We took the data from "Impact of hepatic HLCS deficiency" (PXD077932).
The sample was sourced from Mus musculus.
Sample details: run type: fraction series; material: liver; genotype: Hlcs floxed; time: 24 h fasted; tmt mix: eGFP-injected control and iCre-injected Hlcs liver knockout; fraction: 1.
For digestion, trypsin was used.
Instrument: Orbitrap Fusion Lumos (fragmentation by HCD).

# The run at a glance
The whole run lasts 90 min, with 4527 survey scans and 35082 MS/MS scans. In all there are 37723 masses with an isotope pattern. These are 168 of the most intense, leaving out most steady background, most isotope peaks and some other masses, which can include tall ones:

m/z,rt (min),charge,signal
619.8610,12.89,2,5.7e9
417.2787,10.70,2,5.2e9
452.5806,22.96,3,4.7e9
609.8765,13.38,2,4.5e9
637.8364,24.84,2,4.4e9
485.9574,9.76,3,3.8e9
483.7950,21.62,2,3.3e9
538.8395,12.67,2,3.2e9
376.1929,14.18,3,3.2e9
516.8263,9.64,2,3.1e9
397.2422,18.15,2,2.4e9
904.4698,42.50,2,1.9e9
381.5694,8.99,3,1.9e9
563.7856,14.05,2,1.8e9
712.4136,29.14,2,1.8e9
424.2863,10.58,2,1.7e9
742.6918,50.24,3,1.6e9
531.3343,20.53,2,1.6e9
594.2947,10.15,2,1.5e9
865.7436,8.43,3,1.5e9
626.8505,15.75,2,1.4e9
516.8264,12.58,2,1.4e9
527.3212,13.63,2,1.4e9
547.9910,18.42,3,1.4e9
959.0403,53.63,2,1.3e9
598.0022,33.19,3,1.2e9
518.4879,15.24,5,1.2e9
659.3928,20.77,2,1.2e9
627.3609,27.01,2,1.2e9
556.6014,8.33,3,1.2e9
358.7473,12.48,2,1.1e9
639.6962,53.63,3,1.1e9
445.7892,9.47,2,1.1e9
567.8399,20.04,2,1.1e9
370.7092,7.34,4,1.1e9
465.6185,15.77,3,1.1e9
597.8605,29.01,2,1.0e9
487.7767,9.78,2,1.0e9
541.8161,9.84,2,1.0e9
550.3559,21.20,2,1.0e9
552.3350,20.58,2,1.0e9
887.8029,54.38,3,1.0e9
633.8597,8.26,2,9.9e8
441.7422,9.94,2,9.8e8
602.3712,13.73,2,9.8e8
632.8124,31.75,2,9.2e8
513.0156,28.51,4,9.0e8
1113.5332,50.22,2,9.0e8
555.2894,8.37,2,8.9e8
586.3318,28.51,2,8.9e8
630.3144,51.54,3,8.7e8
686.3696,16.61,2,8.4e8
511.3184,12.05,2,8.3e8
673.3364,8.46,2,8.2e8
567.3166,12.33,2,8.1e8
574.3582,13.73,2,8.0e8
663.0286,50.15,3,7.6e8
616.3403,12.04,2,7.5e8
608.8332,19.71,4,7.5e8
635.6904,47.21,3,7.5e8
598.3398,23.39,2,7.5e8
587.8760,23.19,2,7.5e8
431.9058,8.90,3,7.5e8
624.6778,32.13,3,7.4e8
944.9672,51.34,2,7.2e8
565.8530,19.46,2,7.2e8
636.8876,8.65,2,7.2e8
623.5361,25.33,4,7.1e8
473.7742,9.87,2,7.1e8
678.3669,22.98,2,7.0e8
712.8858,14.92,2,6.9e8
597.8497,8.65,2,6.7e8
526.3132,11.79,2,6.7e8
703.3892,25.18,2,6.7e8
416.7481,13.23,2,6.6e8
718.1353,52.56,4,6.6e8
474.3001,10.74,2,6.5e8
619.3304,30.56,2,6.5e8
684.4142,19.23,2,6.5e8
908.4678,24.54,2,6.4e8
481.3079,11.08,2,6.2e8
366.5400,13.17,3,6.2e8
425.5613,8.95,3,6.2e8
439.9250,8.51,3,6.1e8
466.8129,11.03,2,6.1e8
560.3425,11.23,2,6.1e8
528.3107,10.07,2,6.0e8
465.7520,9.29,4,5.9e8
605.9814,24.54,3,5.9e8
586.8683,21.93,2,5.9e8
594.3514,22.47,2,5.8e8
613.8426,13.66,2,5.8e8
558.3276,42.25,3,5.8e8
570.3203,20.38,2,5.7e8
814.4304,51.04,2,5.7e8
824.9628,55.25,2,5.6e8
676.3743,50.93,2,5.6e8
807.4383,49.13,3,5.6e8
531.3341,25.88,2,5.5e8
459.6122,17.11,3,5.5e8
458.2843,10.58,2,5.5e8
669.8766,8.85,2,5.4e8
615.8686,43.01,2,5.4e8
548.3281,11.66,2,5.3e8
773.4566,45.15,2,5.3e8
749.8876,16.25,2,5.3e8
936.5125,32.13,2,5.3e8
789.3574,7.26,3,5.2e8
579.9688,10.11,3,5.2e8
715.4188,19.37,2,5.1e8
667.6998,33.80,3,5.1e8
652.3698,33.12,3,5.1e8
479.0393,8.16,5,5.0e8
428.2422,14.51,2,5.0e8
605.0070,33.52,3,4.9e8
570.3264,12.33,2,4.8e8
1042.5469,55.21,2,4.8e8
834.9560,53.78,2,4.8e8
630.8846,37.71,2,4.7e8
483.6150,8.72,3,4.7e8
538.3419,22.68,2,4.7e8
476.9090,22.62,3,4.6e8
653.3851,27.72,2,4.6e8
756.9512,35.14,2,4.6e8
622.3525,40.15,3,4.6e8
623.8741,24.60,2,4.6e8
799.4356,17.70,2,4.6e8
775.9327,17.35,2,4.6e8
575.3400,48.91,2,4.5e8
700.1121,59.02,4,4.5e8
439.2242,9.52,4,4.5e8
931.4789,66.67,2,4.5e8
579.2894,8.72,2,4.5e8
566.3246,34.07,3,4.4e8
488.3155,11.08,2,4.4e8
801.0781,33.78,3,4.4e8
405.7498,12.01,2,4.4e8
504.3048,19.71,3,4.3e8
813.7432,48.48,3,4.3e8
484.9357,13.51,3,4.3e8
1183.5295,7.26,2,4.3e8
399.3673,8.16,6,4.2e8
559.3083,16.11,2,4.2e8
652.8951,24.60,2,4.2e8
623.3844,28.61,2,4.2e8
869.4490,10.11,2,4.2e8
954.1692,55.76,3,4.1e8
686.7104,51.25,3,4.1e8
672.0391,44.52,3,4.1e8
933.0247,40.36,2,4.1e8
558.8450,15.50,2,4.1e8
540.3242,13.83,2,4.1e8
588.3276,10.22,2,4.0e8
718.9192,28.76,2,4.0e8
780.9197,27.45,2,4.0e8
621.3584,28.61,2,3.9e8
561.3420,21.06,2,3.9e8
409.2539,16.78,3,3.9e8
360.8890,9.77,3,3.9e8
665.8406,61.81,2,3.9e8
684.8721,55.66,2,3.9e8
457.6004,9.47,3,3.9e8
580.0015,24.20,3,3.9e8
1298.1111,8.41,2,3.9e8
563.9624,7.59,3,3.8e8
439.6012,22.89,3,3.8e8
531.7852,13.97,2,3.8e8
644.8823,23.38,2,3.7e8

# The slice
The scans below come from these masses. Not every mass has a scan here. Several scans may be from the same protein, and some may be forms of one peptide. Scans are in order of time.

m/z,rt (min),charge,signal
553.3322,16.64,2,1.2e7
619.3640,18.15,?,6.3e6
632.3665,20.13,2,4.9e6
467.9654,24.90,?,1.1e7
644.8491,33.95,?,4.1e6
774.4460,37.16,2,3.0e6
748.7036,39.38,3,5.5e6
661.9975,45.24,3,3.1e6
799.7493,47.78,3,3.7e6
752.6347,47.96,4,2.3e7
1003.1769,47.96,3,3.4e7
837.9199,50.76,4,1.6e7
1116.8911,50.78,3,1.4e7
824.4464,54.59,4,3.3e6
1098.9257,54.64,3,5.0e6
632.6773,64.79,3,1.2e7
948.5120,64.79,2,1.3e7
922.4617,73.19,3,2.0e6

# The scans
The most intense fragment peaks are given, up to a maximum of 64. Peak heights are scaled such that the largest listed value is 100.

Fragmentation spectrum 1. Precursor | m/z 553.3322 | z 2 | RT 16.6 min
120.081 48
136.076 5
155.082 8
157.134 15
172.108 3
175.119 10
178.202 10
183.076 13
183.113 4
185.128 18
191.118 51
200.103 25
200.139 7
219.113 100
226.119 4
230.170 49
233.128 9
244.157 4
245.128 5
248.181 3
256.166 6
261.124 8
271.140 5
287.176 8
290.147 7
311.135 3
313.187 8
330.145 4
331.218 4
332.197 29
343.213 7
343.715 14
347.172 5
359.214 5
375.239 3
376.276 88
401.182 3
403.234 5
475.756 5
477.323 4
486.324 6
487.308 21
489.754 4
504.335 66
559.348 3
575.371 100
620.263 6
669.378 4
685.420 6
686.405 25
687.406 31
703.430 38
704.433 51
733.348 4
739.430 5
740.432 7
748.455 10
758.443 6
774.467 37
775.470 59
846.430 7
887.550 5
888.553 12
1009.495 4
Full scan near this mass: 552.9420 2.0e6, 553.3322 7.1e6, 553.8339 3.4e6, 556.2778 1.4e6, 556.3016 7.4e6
Leading candidate: FALAQAQK[TMT6plex] (confident, 99%)
Fragment ions:
219.113 → b2
575.371 → y3
376.276 → y1
504.335 → y2
191.118 → a2
230.170 → whole tag
120.081 → Imm-F
703.430 → y4
774.467 → y5
332.197 → b3
200.103 → int. AQ
686.405 → y4-NH3
487.308 → y2-NH3
185.128 → int. AL
157.134 → int. AL-CO
313.187 → int. LAQ
256.166 → int. ALA
486.324 → y2-H2O
685.420 → y4-H2O
403.234 → b4
887.550 → y6
271.140 → int. AQA
375.239 → a4
172.108 → int. AQ-CO

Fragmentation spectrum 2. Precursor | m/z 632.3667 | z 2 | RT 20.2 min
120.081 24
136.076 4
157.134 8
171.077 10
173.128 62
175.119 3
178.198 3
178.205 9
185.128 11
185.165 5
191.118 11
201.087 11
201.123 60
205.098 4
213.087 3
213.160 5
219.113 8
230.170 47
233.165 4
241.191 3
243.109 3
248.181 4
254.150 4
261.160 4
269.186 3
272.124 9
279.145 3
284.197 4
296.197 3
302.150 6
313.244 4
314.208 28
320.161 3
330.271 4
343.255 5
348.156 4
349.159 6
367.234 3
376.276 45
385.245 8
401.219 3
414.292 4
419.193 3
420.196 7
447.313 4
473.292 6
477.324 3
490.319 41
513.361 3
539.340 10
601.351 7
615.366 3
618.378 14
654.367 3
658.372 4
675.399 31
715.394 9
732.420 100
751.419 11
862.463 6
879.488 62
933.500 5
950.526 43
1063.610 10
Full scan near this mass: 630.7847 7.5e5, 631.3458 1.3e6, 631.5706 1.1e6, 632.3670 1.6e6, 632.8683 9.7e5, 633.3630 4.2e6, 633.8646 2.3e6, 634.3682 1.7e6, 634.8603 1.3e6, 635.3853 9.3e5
Leading candidate: TVIAFGGQNK[TMT6plex] (confident, 99%)
Fragment ions:
732.420 → y5
173.128 → a2
879.488 → y6
201.123 → b2
230.170 → whole tag
376.276 → y1
950.526 → y7
490.319 → y2
675.399 → y4
314.208 → b3
120.081 → Imm-F
618.378 → y3
185.128 → int. IA
191.118 → int. AF-CO
1063.610 → y8
715.394 → y5-NH3
385.245 → b4
219.113 → int. AF
157.134 → int. IA-CO
601.351 → y3-NH3
862.463 → y6-NH3
473.292 → y2-NH3
933.500 → y7-NH3
213.160 → int. VI
185.165 → int. VI-CO
284.197 → int. VIA
205.098 → int. FG
658.372 → y4-NH3
296.197 → b3-H2O
243.109 → int. QN
367.234 → b4-H2O

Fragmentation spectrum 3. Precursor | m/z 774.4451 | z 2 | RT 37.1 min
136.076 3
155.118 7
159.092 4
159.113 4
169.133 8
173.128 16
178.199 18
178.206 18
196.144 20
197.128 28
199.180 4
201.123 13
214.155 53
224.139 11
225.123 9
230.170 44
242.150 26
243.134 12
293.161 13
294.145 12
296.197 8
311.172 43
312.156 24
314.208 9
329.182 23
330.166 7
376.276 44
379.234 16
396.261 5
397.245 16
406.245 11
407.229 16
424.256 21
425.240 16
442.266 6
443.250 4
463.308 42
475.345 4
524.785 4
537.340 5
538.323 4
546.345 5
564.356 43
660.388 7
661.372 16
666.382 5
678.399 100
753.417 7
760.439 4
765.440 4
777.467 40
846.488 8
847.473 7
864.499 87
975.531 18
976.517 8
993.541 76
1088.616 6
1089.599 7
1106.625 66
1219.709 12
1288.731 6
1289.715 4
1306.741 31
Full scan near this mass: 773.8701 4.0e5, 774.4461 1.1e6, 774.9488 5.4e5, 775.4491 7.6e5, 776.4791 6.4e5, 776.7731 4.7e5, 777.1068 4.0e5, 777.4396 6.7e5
Leading candidate: QISILESVNTSK[TMT6plex] (confident, 99%)
Fragment ions:
678.399 → y4
864.499 → y6
993.541 → y7
1106.625 → y8
214.155 → a2
230.170 → whole tag
376.276 → y1
564.356 → y3
311.172 → b3-H2O
463.308 → y2
777.467 → y5
1306.741 → y10
242.150 → b2
312.156 → b3-NH3
329.182 → b3
424.256 → b4-H2O
975.531 → y7-H2O
661.372 → y4-NH3
425.240 → b4-NH3
173.128 → int. IS-CO
201.123 → int. IS
1219.709 → y9
243.134 → int. LE
224.139 → b2-H2O
314.208 → int. ISI
225.123 → b2-NH3
296.197 → int. ISI-H2O
976.517 → y7-NH3
846.488 → y6-H2O
847.473 → y6-NH3
753.417 → b7-H2O
660.388 → y4-H2O
330.166 → int. LES
1089.599 → y8-NH3
1288.731 → y10-H2O
442.266 → b4
1088.616 → y8-H2O
537.340 → b5-H2O
546.345 → y3-H2O
666.382 → b6-H2O
1289.715 → y10-NH3
760.439 → y5-NH3
765.440 → p-H2O++
538.323 → b5-NH3
443.250 → int. SILE

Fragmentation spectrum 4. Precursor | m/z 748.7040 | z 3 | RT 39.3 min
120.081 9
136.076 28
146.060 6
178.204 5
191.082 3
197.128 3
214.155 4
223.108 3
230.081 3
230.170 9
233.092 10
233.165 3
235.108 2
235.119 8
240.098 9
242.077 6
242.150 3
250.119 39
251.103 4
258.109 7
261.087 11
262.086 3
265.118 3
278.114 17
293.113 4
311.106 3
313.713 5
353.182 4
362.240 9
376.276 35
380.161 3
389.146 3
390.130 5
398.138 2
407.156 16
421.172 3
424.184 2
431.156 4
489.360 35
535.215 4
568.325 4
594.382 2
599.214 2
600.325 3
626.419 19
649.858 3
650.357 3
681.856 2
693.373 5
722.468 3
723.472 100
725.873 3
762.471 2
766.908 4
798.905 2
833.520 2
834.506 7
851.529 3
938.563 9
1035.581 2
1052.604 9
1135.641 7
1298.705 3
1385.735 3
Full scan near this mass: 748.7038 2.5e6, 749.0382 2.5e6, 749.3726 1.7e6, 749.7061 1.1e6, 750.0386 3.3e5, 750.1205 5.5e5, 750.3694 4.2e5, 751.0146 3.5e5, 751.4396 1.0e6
Leading candidate: NYEQLFSYM[Oxidation]NSQPHLK[TMT6plex] (confident, 99%)
Fragment ions:
723.472 → y4
250.119 → a2
489.360 → y2
376.276 → y1
136.076 → Imm-Y
626.419 → y3
278.114 → b2
407.156 → b3
261.087 → b2-NH3
233.092 → int. SY-H2O
240.098 → int. EQ-H2O
120.081 → Imm-F
938.563 → y6
362.240 → y4++
1052.604 → y7
230.170 → whole tag
235.119 → int. PH
258.109 → int. EQ
834.506 → y5-NH3
1135.641 → y8-CH4SO
313.713 → y3++
390.130 → b3-NH3
535.215 → b4
251.103 → int. SY
766.908 → y11-CH4SO++
214.155 → int. QL-CO
568.325 → y8-CH4SO++
293.113 → int. YE
223.108 → int. SY-CO
421.172 → int. YEQ
262.086 → int. M[Oxidation]N
389.146 → b3-H2O
650.357 → y9-CH4SO++ 13C
1385.735 → y10-CH4SO
649.858 → y9-CH4SO++
600.325 → y8++
265.118 → int. YE-CO
851.529 → y5
242.150 → int. QL
311.106 → int. YM[Oxidation]
1298.705 → y9-CH4SO
1035.581 → y7-NH3
681.856 → y9++
235.108 → int. FS
798.905 → y11++
398.138 → int. SYM[Oxidation]

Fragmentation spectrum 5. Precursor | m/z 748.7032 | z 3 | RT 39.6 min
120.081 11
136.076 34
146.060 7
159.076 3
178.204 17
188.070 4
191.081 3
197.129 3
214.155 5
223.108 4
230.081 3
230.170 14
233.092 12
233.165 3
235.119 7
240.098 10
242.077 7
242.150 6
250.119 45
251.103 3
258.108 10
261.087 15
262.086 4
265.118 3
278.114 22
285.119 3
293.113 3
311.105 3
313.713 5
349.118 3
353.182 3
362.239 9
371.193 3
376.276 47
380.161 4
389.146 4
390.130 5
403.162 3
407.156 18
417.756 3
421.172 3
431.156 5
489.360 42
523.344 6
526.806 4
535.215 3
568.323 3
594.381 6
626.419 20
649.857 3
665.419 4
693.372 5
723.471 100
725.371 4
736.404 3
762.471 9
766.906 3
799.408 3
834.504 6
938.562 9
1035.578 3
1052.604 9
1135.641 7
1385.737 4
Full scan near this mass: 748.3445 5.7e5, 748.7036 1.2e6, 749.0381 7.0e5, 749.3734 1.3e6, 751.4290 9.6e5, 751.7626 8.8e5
Same precursor as scan 4 and at about the same time. The peaks in common include scan 4's y1, y2, y3, y3++, y4, y4++, y6 and y7.
Leading candidate: NYEQLFSYM[Oxidation]NSQPHLK[TMT6plex] (confident, 99%)
Fragment ions:
723.471 → y4
376.276 → y1
250.119 → a2
489.360 → y2
136.076 → Imm-Y
278.114 → b2
626.419 → y3
407.156 → b3
261.087 → b2-NH3
230.170 → whole tag
233.092 → int. SY-H2O
120.081 → Imm-F
240.098 → int. EQ-H2O
258.108 → int. EQ
1052.604 → y7
938.562 → y6
362.239 → y4++
235.119 → int. PH
1135.641 → y8-CH4SO
834.504 → y5-NH3
242.150 → int. QL
693.372 → y10-CH4SO++
313.713 → y3++
214.155 → int. QL-CO
390.130 → b3-NH3
262.086 → int. M[Oxidation]N
526.806 → y7++
389.146 → b3-H2O
725.371 → y10++
223.108 → int. SY-CO
1385.737 → y10-CH4SO
349.118 → int. M[Oxidation]NS
353.182 → int. EQL-H2O
293.113 → int. YE
311.105 → int. YM[Oxidation]
421.172 → int. YEQ
1035.578 → y7-NH3
251.103 → int. SY
535.215 → b4
417.756 → y5-NH3++
371.193 → int. EQL
403.162 → int. YEQ-H2O
265.118 → int. YE-CO

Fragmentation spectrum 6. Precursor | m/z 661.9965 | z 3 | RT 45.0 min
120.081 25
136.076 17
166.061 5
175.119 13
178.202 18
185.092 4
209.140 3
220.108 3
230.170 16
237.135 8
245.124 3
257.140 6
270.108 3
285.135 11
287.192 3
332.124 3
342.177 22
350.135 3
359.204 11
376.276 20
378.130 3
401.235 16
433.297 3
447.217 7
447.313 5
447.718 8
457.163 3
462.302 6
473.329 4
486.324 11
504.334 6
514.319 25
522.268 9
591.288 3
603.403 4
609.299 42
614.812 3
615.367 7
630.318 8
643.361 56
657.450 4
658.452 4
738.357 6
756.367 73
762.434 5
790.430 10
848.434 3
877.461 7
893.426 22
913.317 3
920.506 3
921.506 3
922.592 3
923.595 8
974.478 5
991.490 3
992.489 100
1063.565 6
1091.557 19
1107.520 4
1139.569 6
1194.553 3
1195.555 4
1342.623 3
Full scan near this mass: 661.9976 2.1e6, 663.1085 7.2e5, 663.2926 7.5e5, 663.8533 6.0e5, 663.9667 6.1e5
Leading candidate: [TMT6plex]-GNLEFSDVHFSYPSR (confident, 99%)
Fragment ions:
992.489 → b7
756.367 → y6
643.361 → b4
609.299 → y5
514.319 → b3
120.081 → Imm-F
893.426 → y7
342.177 → y3-NH3
1091.557 → b8
136.076 → Imm-Y
401.235 → b2
230.170 → whole tag
175.119 → y1
486.324 → a3
359.204 → y3
285.135 → int. HF
790.430 → b5
522.268 → y4
237.135 → int. VH
447.718 → y7++ 13C
615.367 → a4
447.217 → y7++
877.461 → b6
738.357 → y6-H2O
257.140 → int. HF-CO
1063.565 → a8
974.478 → b7-H2O
762.434 → a5
185.092 → int. PS
1107.520 → y9
614.812 → b9++
245.124 → y2-NH3
287.192 → b1
591.288 → y5-H2O
209.140 → int. VH-CO
1194.553 → y10
350.135 → int. FSD
332.124 → int. FSD-H2O

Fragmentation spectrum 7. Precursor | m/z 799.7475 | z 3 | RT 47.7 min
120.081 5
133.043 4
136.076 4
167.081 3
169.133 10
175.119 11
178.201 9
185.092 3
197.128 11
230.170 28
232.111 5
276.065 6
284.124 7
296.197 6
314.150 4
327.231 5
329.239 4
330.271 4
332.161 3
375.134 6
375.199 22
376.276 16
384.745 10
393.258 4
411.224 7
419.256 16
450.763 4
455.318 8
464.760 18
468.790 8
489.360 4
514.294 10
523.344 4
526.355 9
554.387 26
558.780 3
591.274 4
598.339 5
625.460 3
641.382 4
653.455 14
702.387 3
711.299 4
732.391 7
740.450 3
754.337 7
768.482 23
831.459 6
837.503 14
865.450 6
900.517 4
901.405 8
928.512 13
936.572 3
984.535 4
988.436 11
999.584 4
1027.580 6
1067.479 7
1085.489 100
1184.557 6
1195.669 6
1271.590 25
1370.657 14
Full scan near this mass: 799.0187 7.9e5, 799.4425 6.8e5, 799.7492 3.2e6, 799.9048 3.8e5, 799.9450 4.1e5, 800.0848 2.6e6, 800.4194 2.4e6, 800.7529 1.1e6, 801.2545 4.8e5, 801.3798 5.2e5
Leading candidate: K[TMT6plex]PVVDC[Carbamidomethyl]VVSVPSFYTDAER (confident, 98%)
Fragment ions:
1085.489 → y9
230.170 → whole tag
554.387 → b3
1271.590 → y11
768.482 → b5
375.199 → y3
464.760 → b6++
653.455 → b4
1370.657 → y12
928.512 → b6
197.128 → int. PV
988.436 → y8
175.119 → y1
169.133 → int. PV-CO
514.294 → b7++
384.745 → b5++
901.405 → y7
455.318 → b2
411.224 → int. PVVD
1067.479 → y9-H2O
754.337 → y6
1027.580 → b7
375.134 → int. VDC[Carbamidomethyl]
1184.557 → y10
276.065 → int. DC[Carbamidomethyl]
1195.669 → b9-H2O
296.197 → int. PVV
120.081 → Imm-F
598.339 → b9-H2O++
327.231 → b4++
136.076 → Imm-Y
133.043 → Imm-C(cam)
314.150 → int. PSF-H2O
330.271 → a1
999.584 → a7
711.299 → int. PSFYTD
591.274 → y5
900.517 → a6
332.161 → int. PSF
625.460 → a4
167.081 → int. PS-H2O
185.092 → int. PS

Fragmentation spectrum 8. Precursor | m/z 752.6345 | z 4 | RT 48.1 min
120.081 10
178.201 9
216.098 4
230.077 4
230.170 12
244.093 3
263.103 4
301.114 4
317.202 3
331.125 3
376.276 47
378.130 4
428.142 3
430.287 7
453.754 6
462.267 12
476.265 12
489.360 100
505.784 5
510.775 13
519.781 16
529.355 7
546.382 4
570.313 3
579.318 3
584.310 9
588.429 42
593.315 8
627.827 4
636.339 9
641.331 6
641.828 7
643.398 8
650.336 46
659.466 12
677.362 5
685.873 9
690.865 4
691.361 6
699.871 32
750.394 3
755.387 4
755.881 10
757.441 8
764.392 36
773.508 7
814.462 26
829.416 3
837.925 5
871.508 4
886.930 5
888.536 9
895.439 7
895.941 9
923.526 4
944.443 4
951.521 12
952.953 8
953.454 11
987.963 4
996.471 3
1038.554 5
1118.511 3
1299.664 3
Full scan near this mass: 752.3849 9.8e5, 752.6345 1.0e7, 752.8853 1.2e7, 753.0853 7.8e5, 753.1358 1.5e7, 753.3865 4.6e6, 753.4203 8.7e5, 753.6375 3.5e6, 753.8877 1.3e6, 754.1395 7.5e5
Leading candidate: [TMT6plex]-SIVNNGHSFNVEFDDSQDNAVLK[TMT6plex] (confident, 99%)
Fragment ions:
489.360 → y2
376.276 → y1
650.336 → b10++
588.429 → y3
764.392 → b12++
699.871 → b11++
814.462 → b6
519.781 → b8++
510.775 → b8-H2O++
659.466 → y4
230.170 → whole tag
951.521 → b7
476.265 → b7++
953.454 → b15++ 13C
755.881 → b12-NH3++
120.081 → Imm-F
584.310 → b9-H2O++
895.941 → b14++ 13C
888.536 → y6
757.441 → b5
952.953 → b15++
593.315 → b9++
643.398 → b4
895.439 → b14++
529.355 → b3
773.508 → y5
641.828 → b10-NH3++
430.287 → b2
691.361 → b11-NH3++
641.331 → b10-H2O++
1038.554 → b8
886.930 → b14-NH3++
837.925 → b13++
755.387 → b12-H2O++
923.526 → a7
871.508 → y6-NH3
301.114 → int. DNA
216.098 → int. SQ
378.130 → int. FDD
944.443 → b15-NH3++
230.077 → int. DN
987.963 → b16-NH3++
690.865 → b11-H2O++
263.103 → int. FD
996.471 → b16++
244.093 → int. QD
331.125 → int. DSQ
829.416 → b13-NH3++
317.202 → b1
1299.664 → b10

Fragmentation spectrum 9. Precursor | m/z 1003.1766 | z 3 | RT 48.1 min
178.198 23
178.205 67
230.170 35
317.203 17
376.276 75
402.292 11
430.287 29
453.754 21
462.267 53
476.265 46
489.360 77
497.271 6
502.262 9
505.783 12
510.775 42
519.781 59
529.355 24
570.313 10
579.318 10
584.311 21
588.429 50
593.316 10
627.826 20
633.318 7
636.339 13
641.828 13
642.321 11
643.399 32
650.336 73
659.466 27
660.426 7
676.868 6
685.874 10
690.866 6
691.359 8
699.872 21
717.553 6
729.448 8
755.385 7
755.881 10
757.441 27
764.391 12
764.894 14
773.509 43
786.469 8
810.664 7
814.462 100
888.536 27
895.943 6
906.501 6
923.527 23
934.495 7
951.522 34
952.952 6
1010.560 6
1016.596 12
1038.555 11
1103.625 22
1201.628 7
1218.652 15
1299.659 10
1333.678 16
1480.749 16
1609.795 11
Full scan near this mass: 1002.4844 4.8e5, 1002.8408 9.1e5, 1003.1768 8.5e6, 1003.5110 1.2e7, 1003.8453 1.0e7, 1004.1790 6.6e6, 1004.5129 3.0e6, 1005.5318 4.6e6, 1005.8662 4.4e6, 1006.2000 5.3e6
Same neutral mass as scan 8, in a different charge state and at about the same time. Recurring here: scan 8's b12++, b15++, y1, y2, y3, y4, y5 and y6.
Leading candidate: [TMT6plex]-SIVNNGHSFNVEFDDSQDNAVLK[TMT6plex] (confident, 99%)
Fragment ions:
814.462 → b6
489.360 → y2
376.276 → y1
650.336 → b10++
519.781 → b8++
588.429 → y3
476.265 → b7++
773.509 → y5
510.775 → b8-H2O++
230.170 → whole tag
951.522 → b7
643.399 → b4
430.287 → b2
757.441 → b5
659.466 → y4
888.536 → y6
529.355 → b3
923.527 → a7
1103.625 → y8
699.872 → b11++
584.311 → b9-H2O++
317.203 → b1
1480.749 → y11
1333.678 → y10
1218.652 → y9
764.894 → b12++ 13C
641.828 → b10-NH3++
1016.596 → y7
764.391 → b12++
1038.555 → b8
1609.795 → y12
402.292 → a2
1299.659 → b10
593.316 → b9++
755.881 → b12-NH3++
691.359 → b11-NH3++
729.448 → a5
786.469 → a6
1201.628 → y9-NH3
755.385 → b12-H2O++
934.495 → b7-NH3
690.866 → b11-H2O++
1010.560 → a8
952.952 → b15++

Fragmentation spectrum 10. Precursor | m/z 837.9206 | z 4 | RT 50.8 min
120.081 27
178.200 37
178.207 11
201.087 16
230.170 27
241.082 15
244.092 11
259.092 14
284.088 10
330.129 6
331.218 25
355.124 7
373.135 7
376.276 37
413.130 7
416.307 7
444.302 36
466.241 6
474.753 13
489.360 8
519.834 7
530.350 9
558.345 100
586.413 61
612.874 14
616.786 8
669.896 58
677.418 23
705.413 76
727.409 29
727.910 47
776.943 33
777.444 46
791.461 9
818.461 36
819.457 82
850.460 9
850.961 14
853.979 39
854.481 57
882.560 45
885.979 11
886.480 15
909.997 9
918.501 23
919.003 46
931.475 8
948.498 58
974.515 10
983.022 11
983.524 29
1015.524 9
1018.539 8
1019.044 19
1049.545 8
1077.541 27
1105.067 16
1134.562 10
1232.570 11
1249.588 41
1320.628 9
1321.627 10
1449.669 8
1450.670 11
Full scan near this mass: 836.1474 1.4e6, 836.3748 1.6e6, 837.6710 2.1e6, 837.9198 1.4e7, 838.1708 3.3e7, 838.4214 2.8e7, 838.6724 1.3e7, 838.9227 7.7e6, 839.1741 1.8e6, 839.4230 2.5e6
Leading candidate: [TMT6plex]-TLNFNEEGDAEEAM[Oxidation]VDNWRPAQPLK[TMT6plex] (confident, 99%)
Fragment ions:
558.345 → b3
819.457 → b5
705.413 → b4
586.413 → y3
669.896 → y9++
948.498 → b6
854.481 → y13-CH4SO++ 13C
727.910 → y10++ 13C
777.444 → y11++ 13C
882.560 → y6
1249.588 → b9
853.979 → y13-CH4SO++
376.276 → y1
444.302 → b2
818.461 → y12-CH4SO++
776.943 → y11++
727.409 → y10++
230.170 → whole tag
1077.541 → b7
120.081 → Imm-F
331.218 → b1
677.418 → a4
201.087 → int. AE
886.480 → y13++ 13C
241.082 → int. EE-H2O
612.874 → y8++
850.961 → y12++ 13C
259.092 → int. EE
1232.570 → b9-NH3
244.092 → int. NE
1450.670 → b11 13C
885.979 → y13++
1134.562 → b8
1321.627 → b10 13C
530.350 → a3
850.460 → y12++
1320.628 → b10
791.461 → a5
1049.545 → a7
1449.669 → b11
931.475 → b6-NH3
489.360 → y2
416.307 → a2
519.834 → y7++
373.135 → int. NEE
355.124 → int. NEE-H2O
330.129 → int. AEE

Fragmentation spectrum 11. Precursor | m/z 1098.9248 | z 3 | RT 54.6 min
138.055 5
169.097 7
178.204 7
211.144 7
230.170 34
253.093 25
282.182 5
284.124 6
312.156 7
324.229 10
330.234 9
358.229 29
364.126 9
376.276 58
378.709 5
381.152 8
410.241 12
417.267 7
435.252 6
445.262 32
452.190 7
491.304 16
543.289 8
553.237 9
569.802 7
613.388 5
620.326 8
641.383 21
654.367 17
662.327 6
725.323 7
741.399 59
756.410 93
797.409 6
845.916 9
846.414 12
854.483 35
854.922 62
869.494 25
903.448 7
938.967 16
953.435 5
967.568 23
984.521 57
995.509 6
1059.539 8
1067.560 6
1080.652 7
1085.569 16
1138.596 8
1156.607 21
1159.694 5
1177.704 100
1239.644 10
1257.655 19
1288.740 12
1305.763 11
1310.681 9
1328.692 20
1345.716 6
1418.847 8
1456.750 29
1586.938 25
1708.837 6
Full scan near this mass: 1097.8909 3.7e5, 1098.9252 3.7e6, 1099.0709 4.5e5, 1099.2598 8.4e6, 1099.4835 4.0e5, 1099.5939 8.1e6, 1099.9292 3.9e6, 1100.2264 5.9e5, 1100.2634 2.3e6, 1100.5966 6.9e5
Leading candidate: [TMT6plex]-QSPVDIDTATAQHDPALQPLLISYDK[TMT6plex] (confident, 99%)
Fragment ions:
1177.704 → y8
756.410 → b5
854.922 → b14++
741.399 → y4
376.276 → y1
984.521 → b7
854.483 → y5
230.170 → whole tag
445.262 → b2
1456.750 → b12
358.229 → b1
253.093 → int. HD
869.494 → b6
1586.938 → y12
967.568 → y6
1156.607 → b9
641.383 → b4
1328.692 → b11
1257.655 → b10
654.367 → y3
938.967 → b16++
1085.569 → b8
491.304 → y2
846.414 → b14-NH3++
1288.740 → y9-NH3
410.241 → int. PALQ
1305.763 → y9
1239.644 → b10-H2O
324.229 → int. PLL
1310.681 → b11-H2O
330.234 → a1
845.916 → b14-H2O++
381.152 → int. QHD
1418.847 → y10
1059.539 → b18++
1138.596 → b9-H2O
452.190 → int. AQHD
903.448 → b15++
211.144 → int. PL
169.097 → int. PA
312.156 → int. PVD
417.267 → a2
1080.652 → y7
995.509 → b17++
284.124 → int. DPA
797.409 → b13++
1067.560 → b8-H2O
1708.837 → b14
1159.694 → y8-H2O
282.182 → int. PAL
613.388 → a4

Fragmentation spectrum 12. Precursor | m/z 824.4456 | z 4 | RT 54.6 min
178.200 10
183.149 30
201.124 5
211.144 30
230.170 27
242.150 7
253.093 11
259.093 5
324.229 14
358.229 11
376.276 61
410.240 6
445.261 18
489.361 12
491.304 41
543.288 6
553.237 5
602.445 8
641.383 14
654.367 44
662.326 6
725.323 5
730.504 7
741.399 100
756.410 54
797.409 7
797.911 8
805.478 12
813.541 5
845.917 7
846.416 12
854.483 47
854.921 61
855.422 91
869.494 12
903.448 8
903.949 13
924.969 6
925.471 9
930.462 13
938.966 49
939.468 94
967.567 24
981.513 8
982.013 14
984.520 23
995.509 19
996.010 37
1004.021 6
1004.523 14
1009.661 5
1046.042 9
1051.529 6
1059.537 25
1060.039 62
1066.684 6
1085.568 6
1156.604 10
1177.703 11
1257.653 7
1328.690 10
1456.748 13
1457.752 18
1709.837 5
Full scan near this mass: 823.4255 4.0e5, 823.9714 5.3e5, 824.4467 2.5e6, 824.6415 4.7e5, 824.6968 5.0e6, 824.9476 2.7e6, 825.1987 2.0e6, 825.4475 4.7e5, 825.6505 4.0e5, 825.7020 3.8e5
Same neutral mass as scan 11, in a different charge state and at about the same time. Recurring here: scan 11's b18++, y1, y2, y3, y4, y5, y6 and y8.
Leading candidate: [TMT6plex]-QSPVDIDTATAQHDPALQPLLISYDK[TMT6plex] (confident, 99%)
Fragment ions:
741.399 → y4
939.468 → b16++ 13C
855.422 → b14++ 13C
1060.039 → b18++ 13C
854.921 → b14++
376.276 → y1
756.410 → b5
938.966 → b16++
854.483 → y5
654.367 → y3
491.304 → y2
996.010 → b17++ 13C
211.144 → int. PL
183.149 → int. PL-CO
230.170 → whole tag
1059.537 → b18++
967.567 → y6
984.520 → b7
995.509 → b17++
1457.752 → b12 13C
445.261 → b2
641.383 → b4
324.229 → int. PLL
1456.748 → b12
903.949 → b15++ 13C
930.462 → b16-NH3++
869.494 → b6
846.416 → b14-NH3++
253.093 → int. HD
1177.703 → y8
358.229 → b1
1328.690 → b11
1156.604 → b9
903.448 → b15++
797.911 → b13++ 13C
797.409 → b13++
242.150 → int. LQ
1257.653 → b10
845.917 → b14-H2O++
1085.568 → b8
410.240 → int. PALQ
201.124 → int. IS

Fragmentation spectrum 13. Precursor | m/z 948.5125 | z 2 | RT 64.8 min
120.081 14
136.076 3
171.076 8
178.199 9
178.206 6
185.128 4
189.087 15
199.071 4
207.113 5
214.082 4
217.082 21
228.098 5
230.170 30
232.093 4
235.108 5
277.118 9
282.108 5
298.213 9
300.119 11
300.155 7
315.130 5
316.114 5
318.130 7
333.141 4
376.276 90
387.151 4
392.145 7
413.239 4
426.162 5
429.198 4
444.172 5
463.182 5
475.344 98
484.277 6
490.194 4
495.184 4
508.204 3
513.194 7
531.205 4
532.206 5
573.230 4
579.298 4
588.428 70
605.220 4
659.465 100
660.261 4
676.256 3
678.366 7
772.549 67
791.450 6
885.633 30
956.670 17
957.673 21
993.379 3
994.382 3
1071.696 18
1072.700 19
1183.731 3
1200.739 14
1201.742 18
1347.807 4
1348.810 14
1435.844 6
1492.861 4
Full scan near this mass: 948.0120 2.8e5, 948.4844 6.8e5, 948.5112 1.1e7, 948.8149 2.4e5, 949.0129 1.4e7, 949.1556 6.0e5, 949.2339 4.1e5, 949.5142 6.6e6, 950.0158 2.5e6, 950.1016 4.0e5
Leading candidate: SETSGSFEDALLAIVK[TMT6plex] (confident, 99%)
Fragment ions:
659.465 → y4
475.344 → y2
376.276 → y1
588.428 → y3
772.549 → y5
230.170 → whole tag
885.633 → y6
217.082 → b2
1072.700 → y8 13C
1201.742 → y9 13C
1071.696 → y8
956.670 → y7
189.087 → a2
1200.739 → y9
120.081 → Imm-F
300.119 → b3-H2O
298.213 → int. ALL
277.118 → int. FE
392.145 → int. FED
300.155 → int. DAL
318.130 → b3
235.108 → int. SF
207.113 → int. SF-CO
444.172 → b5-H2O
316.114 → int. EDA
463.182 → int. FEDA
413.239 → int. DALL
1347.807 → y10
531.205 → b6-H2O
199.071 → b2-H2O
387.151 → b4-H2O
232.093 → int. SGS
185.128 → int. AL
333.141 → int. TSGS
429.198 → int. EDAL
214.082 → int. SGS-H2O
994.382 → b10-H2O 13C
993.379 → b10-H2O

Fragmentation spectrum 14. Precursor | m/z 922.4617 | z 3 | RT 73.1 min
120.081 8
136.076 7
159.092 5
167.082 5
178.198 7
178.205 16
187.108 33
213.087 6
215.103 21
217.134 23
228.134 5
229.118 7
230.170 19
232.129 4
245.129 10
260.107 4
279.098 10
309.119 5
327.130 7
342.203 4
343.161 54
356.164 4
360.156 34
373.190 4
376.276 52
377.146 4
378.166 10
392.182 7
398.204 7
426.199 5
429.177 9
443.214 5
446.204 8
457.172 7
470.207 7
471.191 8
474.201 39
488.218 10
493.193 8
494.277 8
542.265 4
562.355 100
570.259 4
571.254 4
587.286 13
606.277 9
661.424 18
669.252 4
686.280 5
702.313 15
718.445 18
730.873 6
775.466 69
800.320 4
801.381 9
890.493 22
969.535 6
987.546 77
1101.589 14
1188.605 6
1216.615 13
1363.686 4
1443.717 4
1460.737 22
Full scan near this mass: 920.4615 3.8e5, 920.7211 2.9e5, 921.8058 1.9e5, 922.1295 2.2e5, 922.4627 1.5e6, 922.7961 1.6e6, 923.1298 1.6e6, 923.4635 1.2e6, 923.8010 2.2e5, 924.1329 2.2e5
Leading candidate: DVQMLDVYDLIPFDNPDGGVWK[TMT6plex] (confident, 99%)
Fragment ions:
562.355 → y2
987.546 → y7
775.466 → y5
343.161 → b3
376.276 → y1
474.201 → b4
360.156 → int. MLD
187.108 → a2
217.134 → int. PF-CO
1460.737 → y11
890.493 → y6
215.103 → b2
230.170 → whole tag
718.445 → y4
661.424 → y3
702.313 → b6
1101.589 → y8
587.286 → b5
1216.615 → y9
279.098 → int. YD
245.129 → int. PF
378.166 → int. DVY
488.218 → int. QMLD
801.381 → b7
120.081 → Imm-F
493.193 → int. DVYD
446.204 → a4
494.277 → y7++
136.076 → Imm-Y
327.130 → int. DNP
229.118 → int. LD
392.182 → int. YDL
457.172 → b4-NH3
969.535 → y7-H2O
730.873 → y11++
213.087 → int. PD
686.280 → int. PFDNPD
228.134 → int. VQ
426.199 → int. PDGGV
159.092 → Imm-W
570.259 → b5-NH3
260.107 → int. QM
1443.717 → y11-NH3
1363.686 → y10
373.190 → int. QML
377.146 → int. FDN
571.254 → int. PFDNP
342.203 → int. DLI

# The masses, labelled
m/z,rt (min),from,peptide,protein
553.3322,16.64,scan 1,FALAQAQK[TMT6plex],Tomm70
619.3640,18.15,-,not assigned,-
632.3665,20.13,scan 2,TVIAFGGQNK[TMT6plex],Abcb4
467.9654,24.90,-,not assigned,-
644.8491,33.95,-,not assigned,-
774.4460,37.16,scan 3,QISILESVNTSK[TMT6plex],Ufl1
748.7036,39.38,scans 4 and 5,NYEQLFSYM[Oxidation]NSQPHLK[TMT6plex],Man2a1
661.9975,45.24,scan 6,[TMT6plex]-GNLEFSDVHFSYPSR,Abcb4
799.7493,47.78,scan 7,K[TMT6plex]PVVDC[Carbamidomethyl]VVSVPSFYTDAER,Hspa4
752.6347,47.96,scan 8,[TMT6plex]-SIVNNGHSFNVEFDDSQDNAVLK[TMT6plex],Ca2
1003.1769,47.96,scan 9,[TMT6plex]-SIVNNGHSFNVEFDDSQDNAVLK[TMT6plex],Ca2
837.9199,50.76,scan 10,[TMT6plex]-TLNFNEEGDAEEAM[Oxidation]VDNWRPAQPLK[TMT6plex],Ca2
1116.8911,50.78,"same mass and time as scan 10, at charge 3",[TMT6plex]-TLNFNEEGDAEEAM[Oxidation]VDNWRPAQPLK[TMT6plex],Ca2
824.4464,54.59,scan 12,[TMT6plex]-QSPVDIDTATAQHDPALQPLLISYDK[TMT6plex],Ca2
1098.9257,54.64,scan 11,[TMT6plex]-QSPVDIDTATAQHDPALQPLLISYDK[TMT6plex],Ca2
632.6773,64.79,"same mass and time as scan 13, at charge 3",SETSGSFEDALLAIVK[TMT6plex],Anxa4
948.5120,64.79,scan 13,SETSGSFEDALLAIVK[TMT6plex],Anxa4
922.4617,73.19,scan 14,DVQMLDVYDLIPFDNPDGGVWK[TMT6plex],Man2a1

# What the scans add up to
- Scans 2 and 6: 2 peptides of Phosphatidylcholine translocator ABCB4 (Abcb4, P21440). These scans cover residues 262-271 and 389-403 of its 1276 residues.
- Scans 4, 5 and 14: 2 peptides of Alpha-mannosidase 2 (Man2a1, P27046). These scans cover residues 127-148 and 440-455 of its 1150 residues.
- Scans 8, 9, 10, 11 and 12: 3 peptides of Carbonic anhydrase 2 (Ca2, P00920). These scans cover residues 28-53, 58-80 and 227-251 of its 260 residues.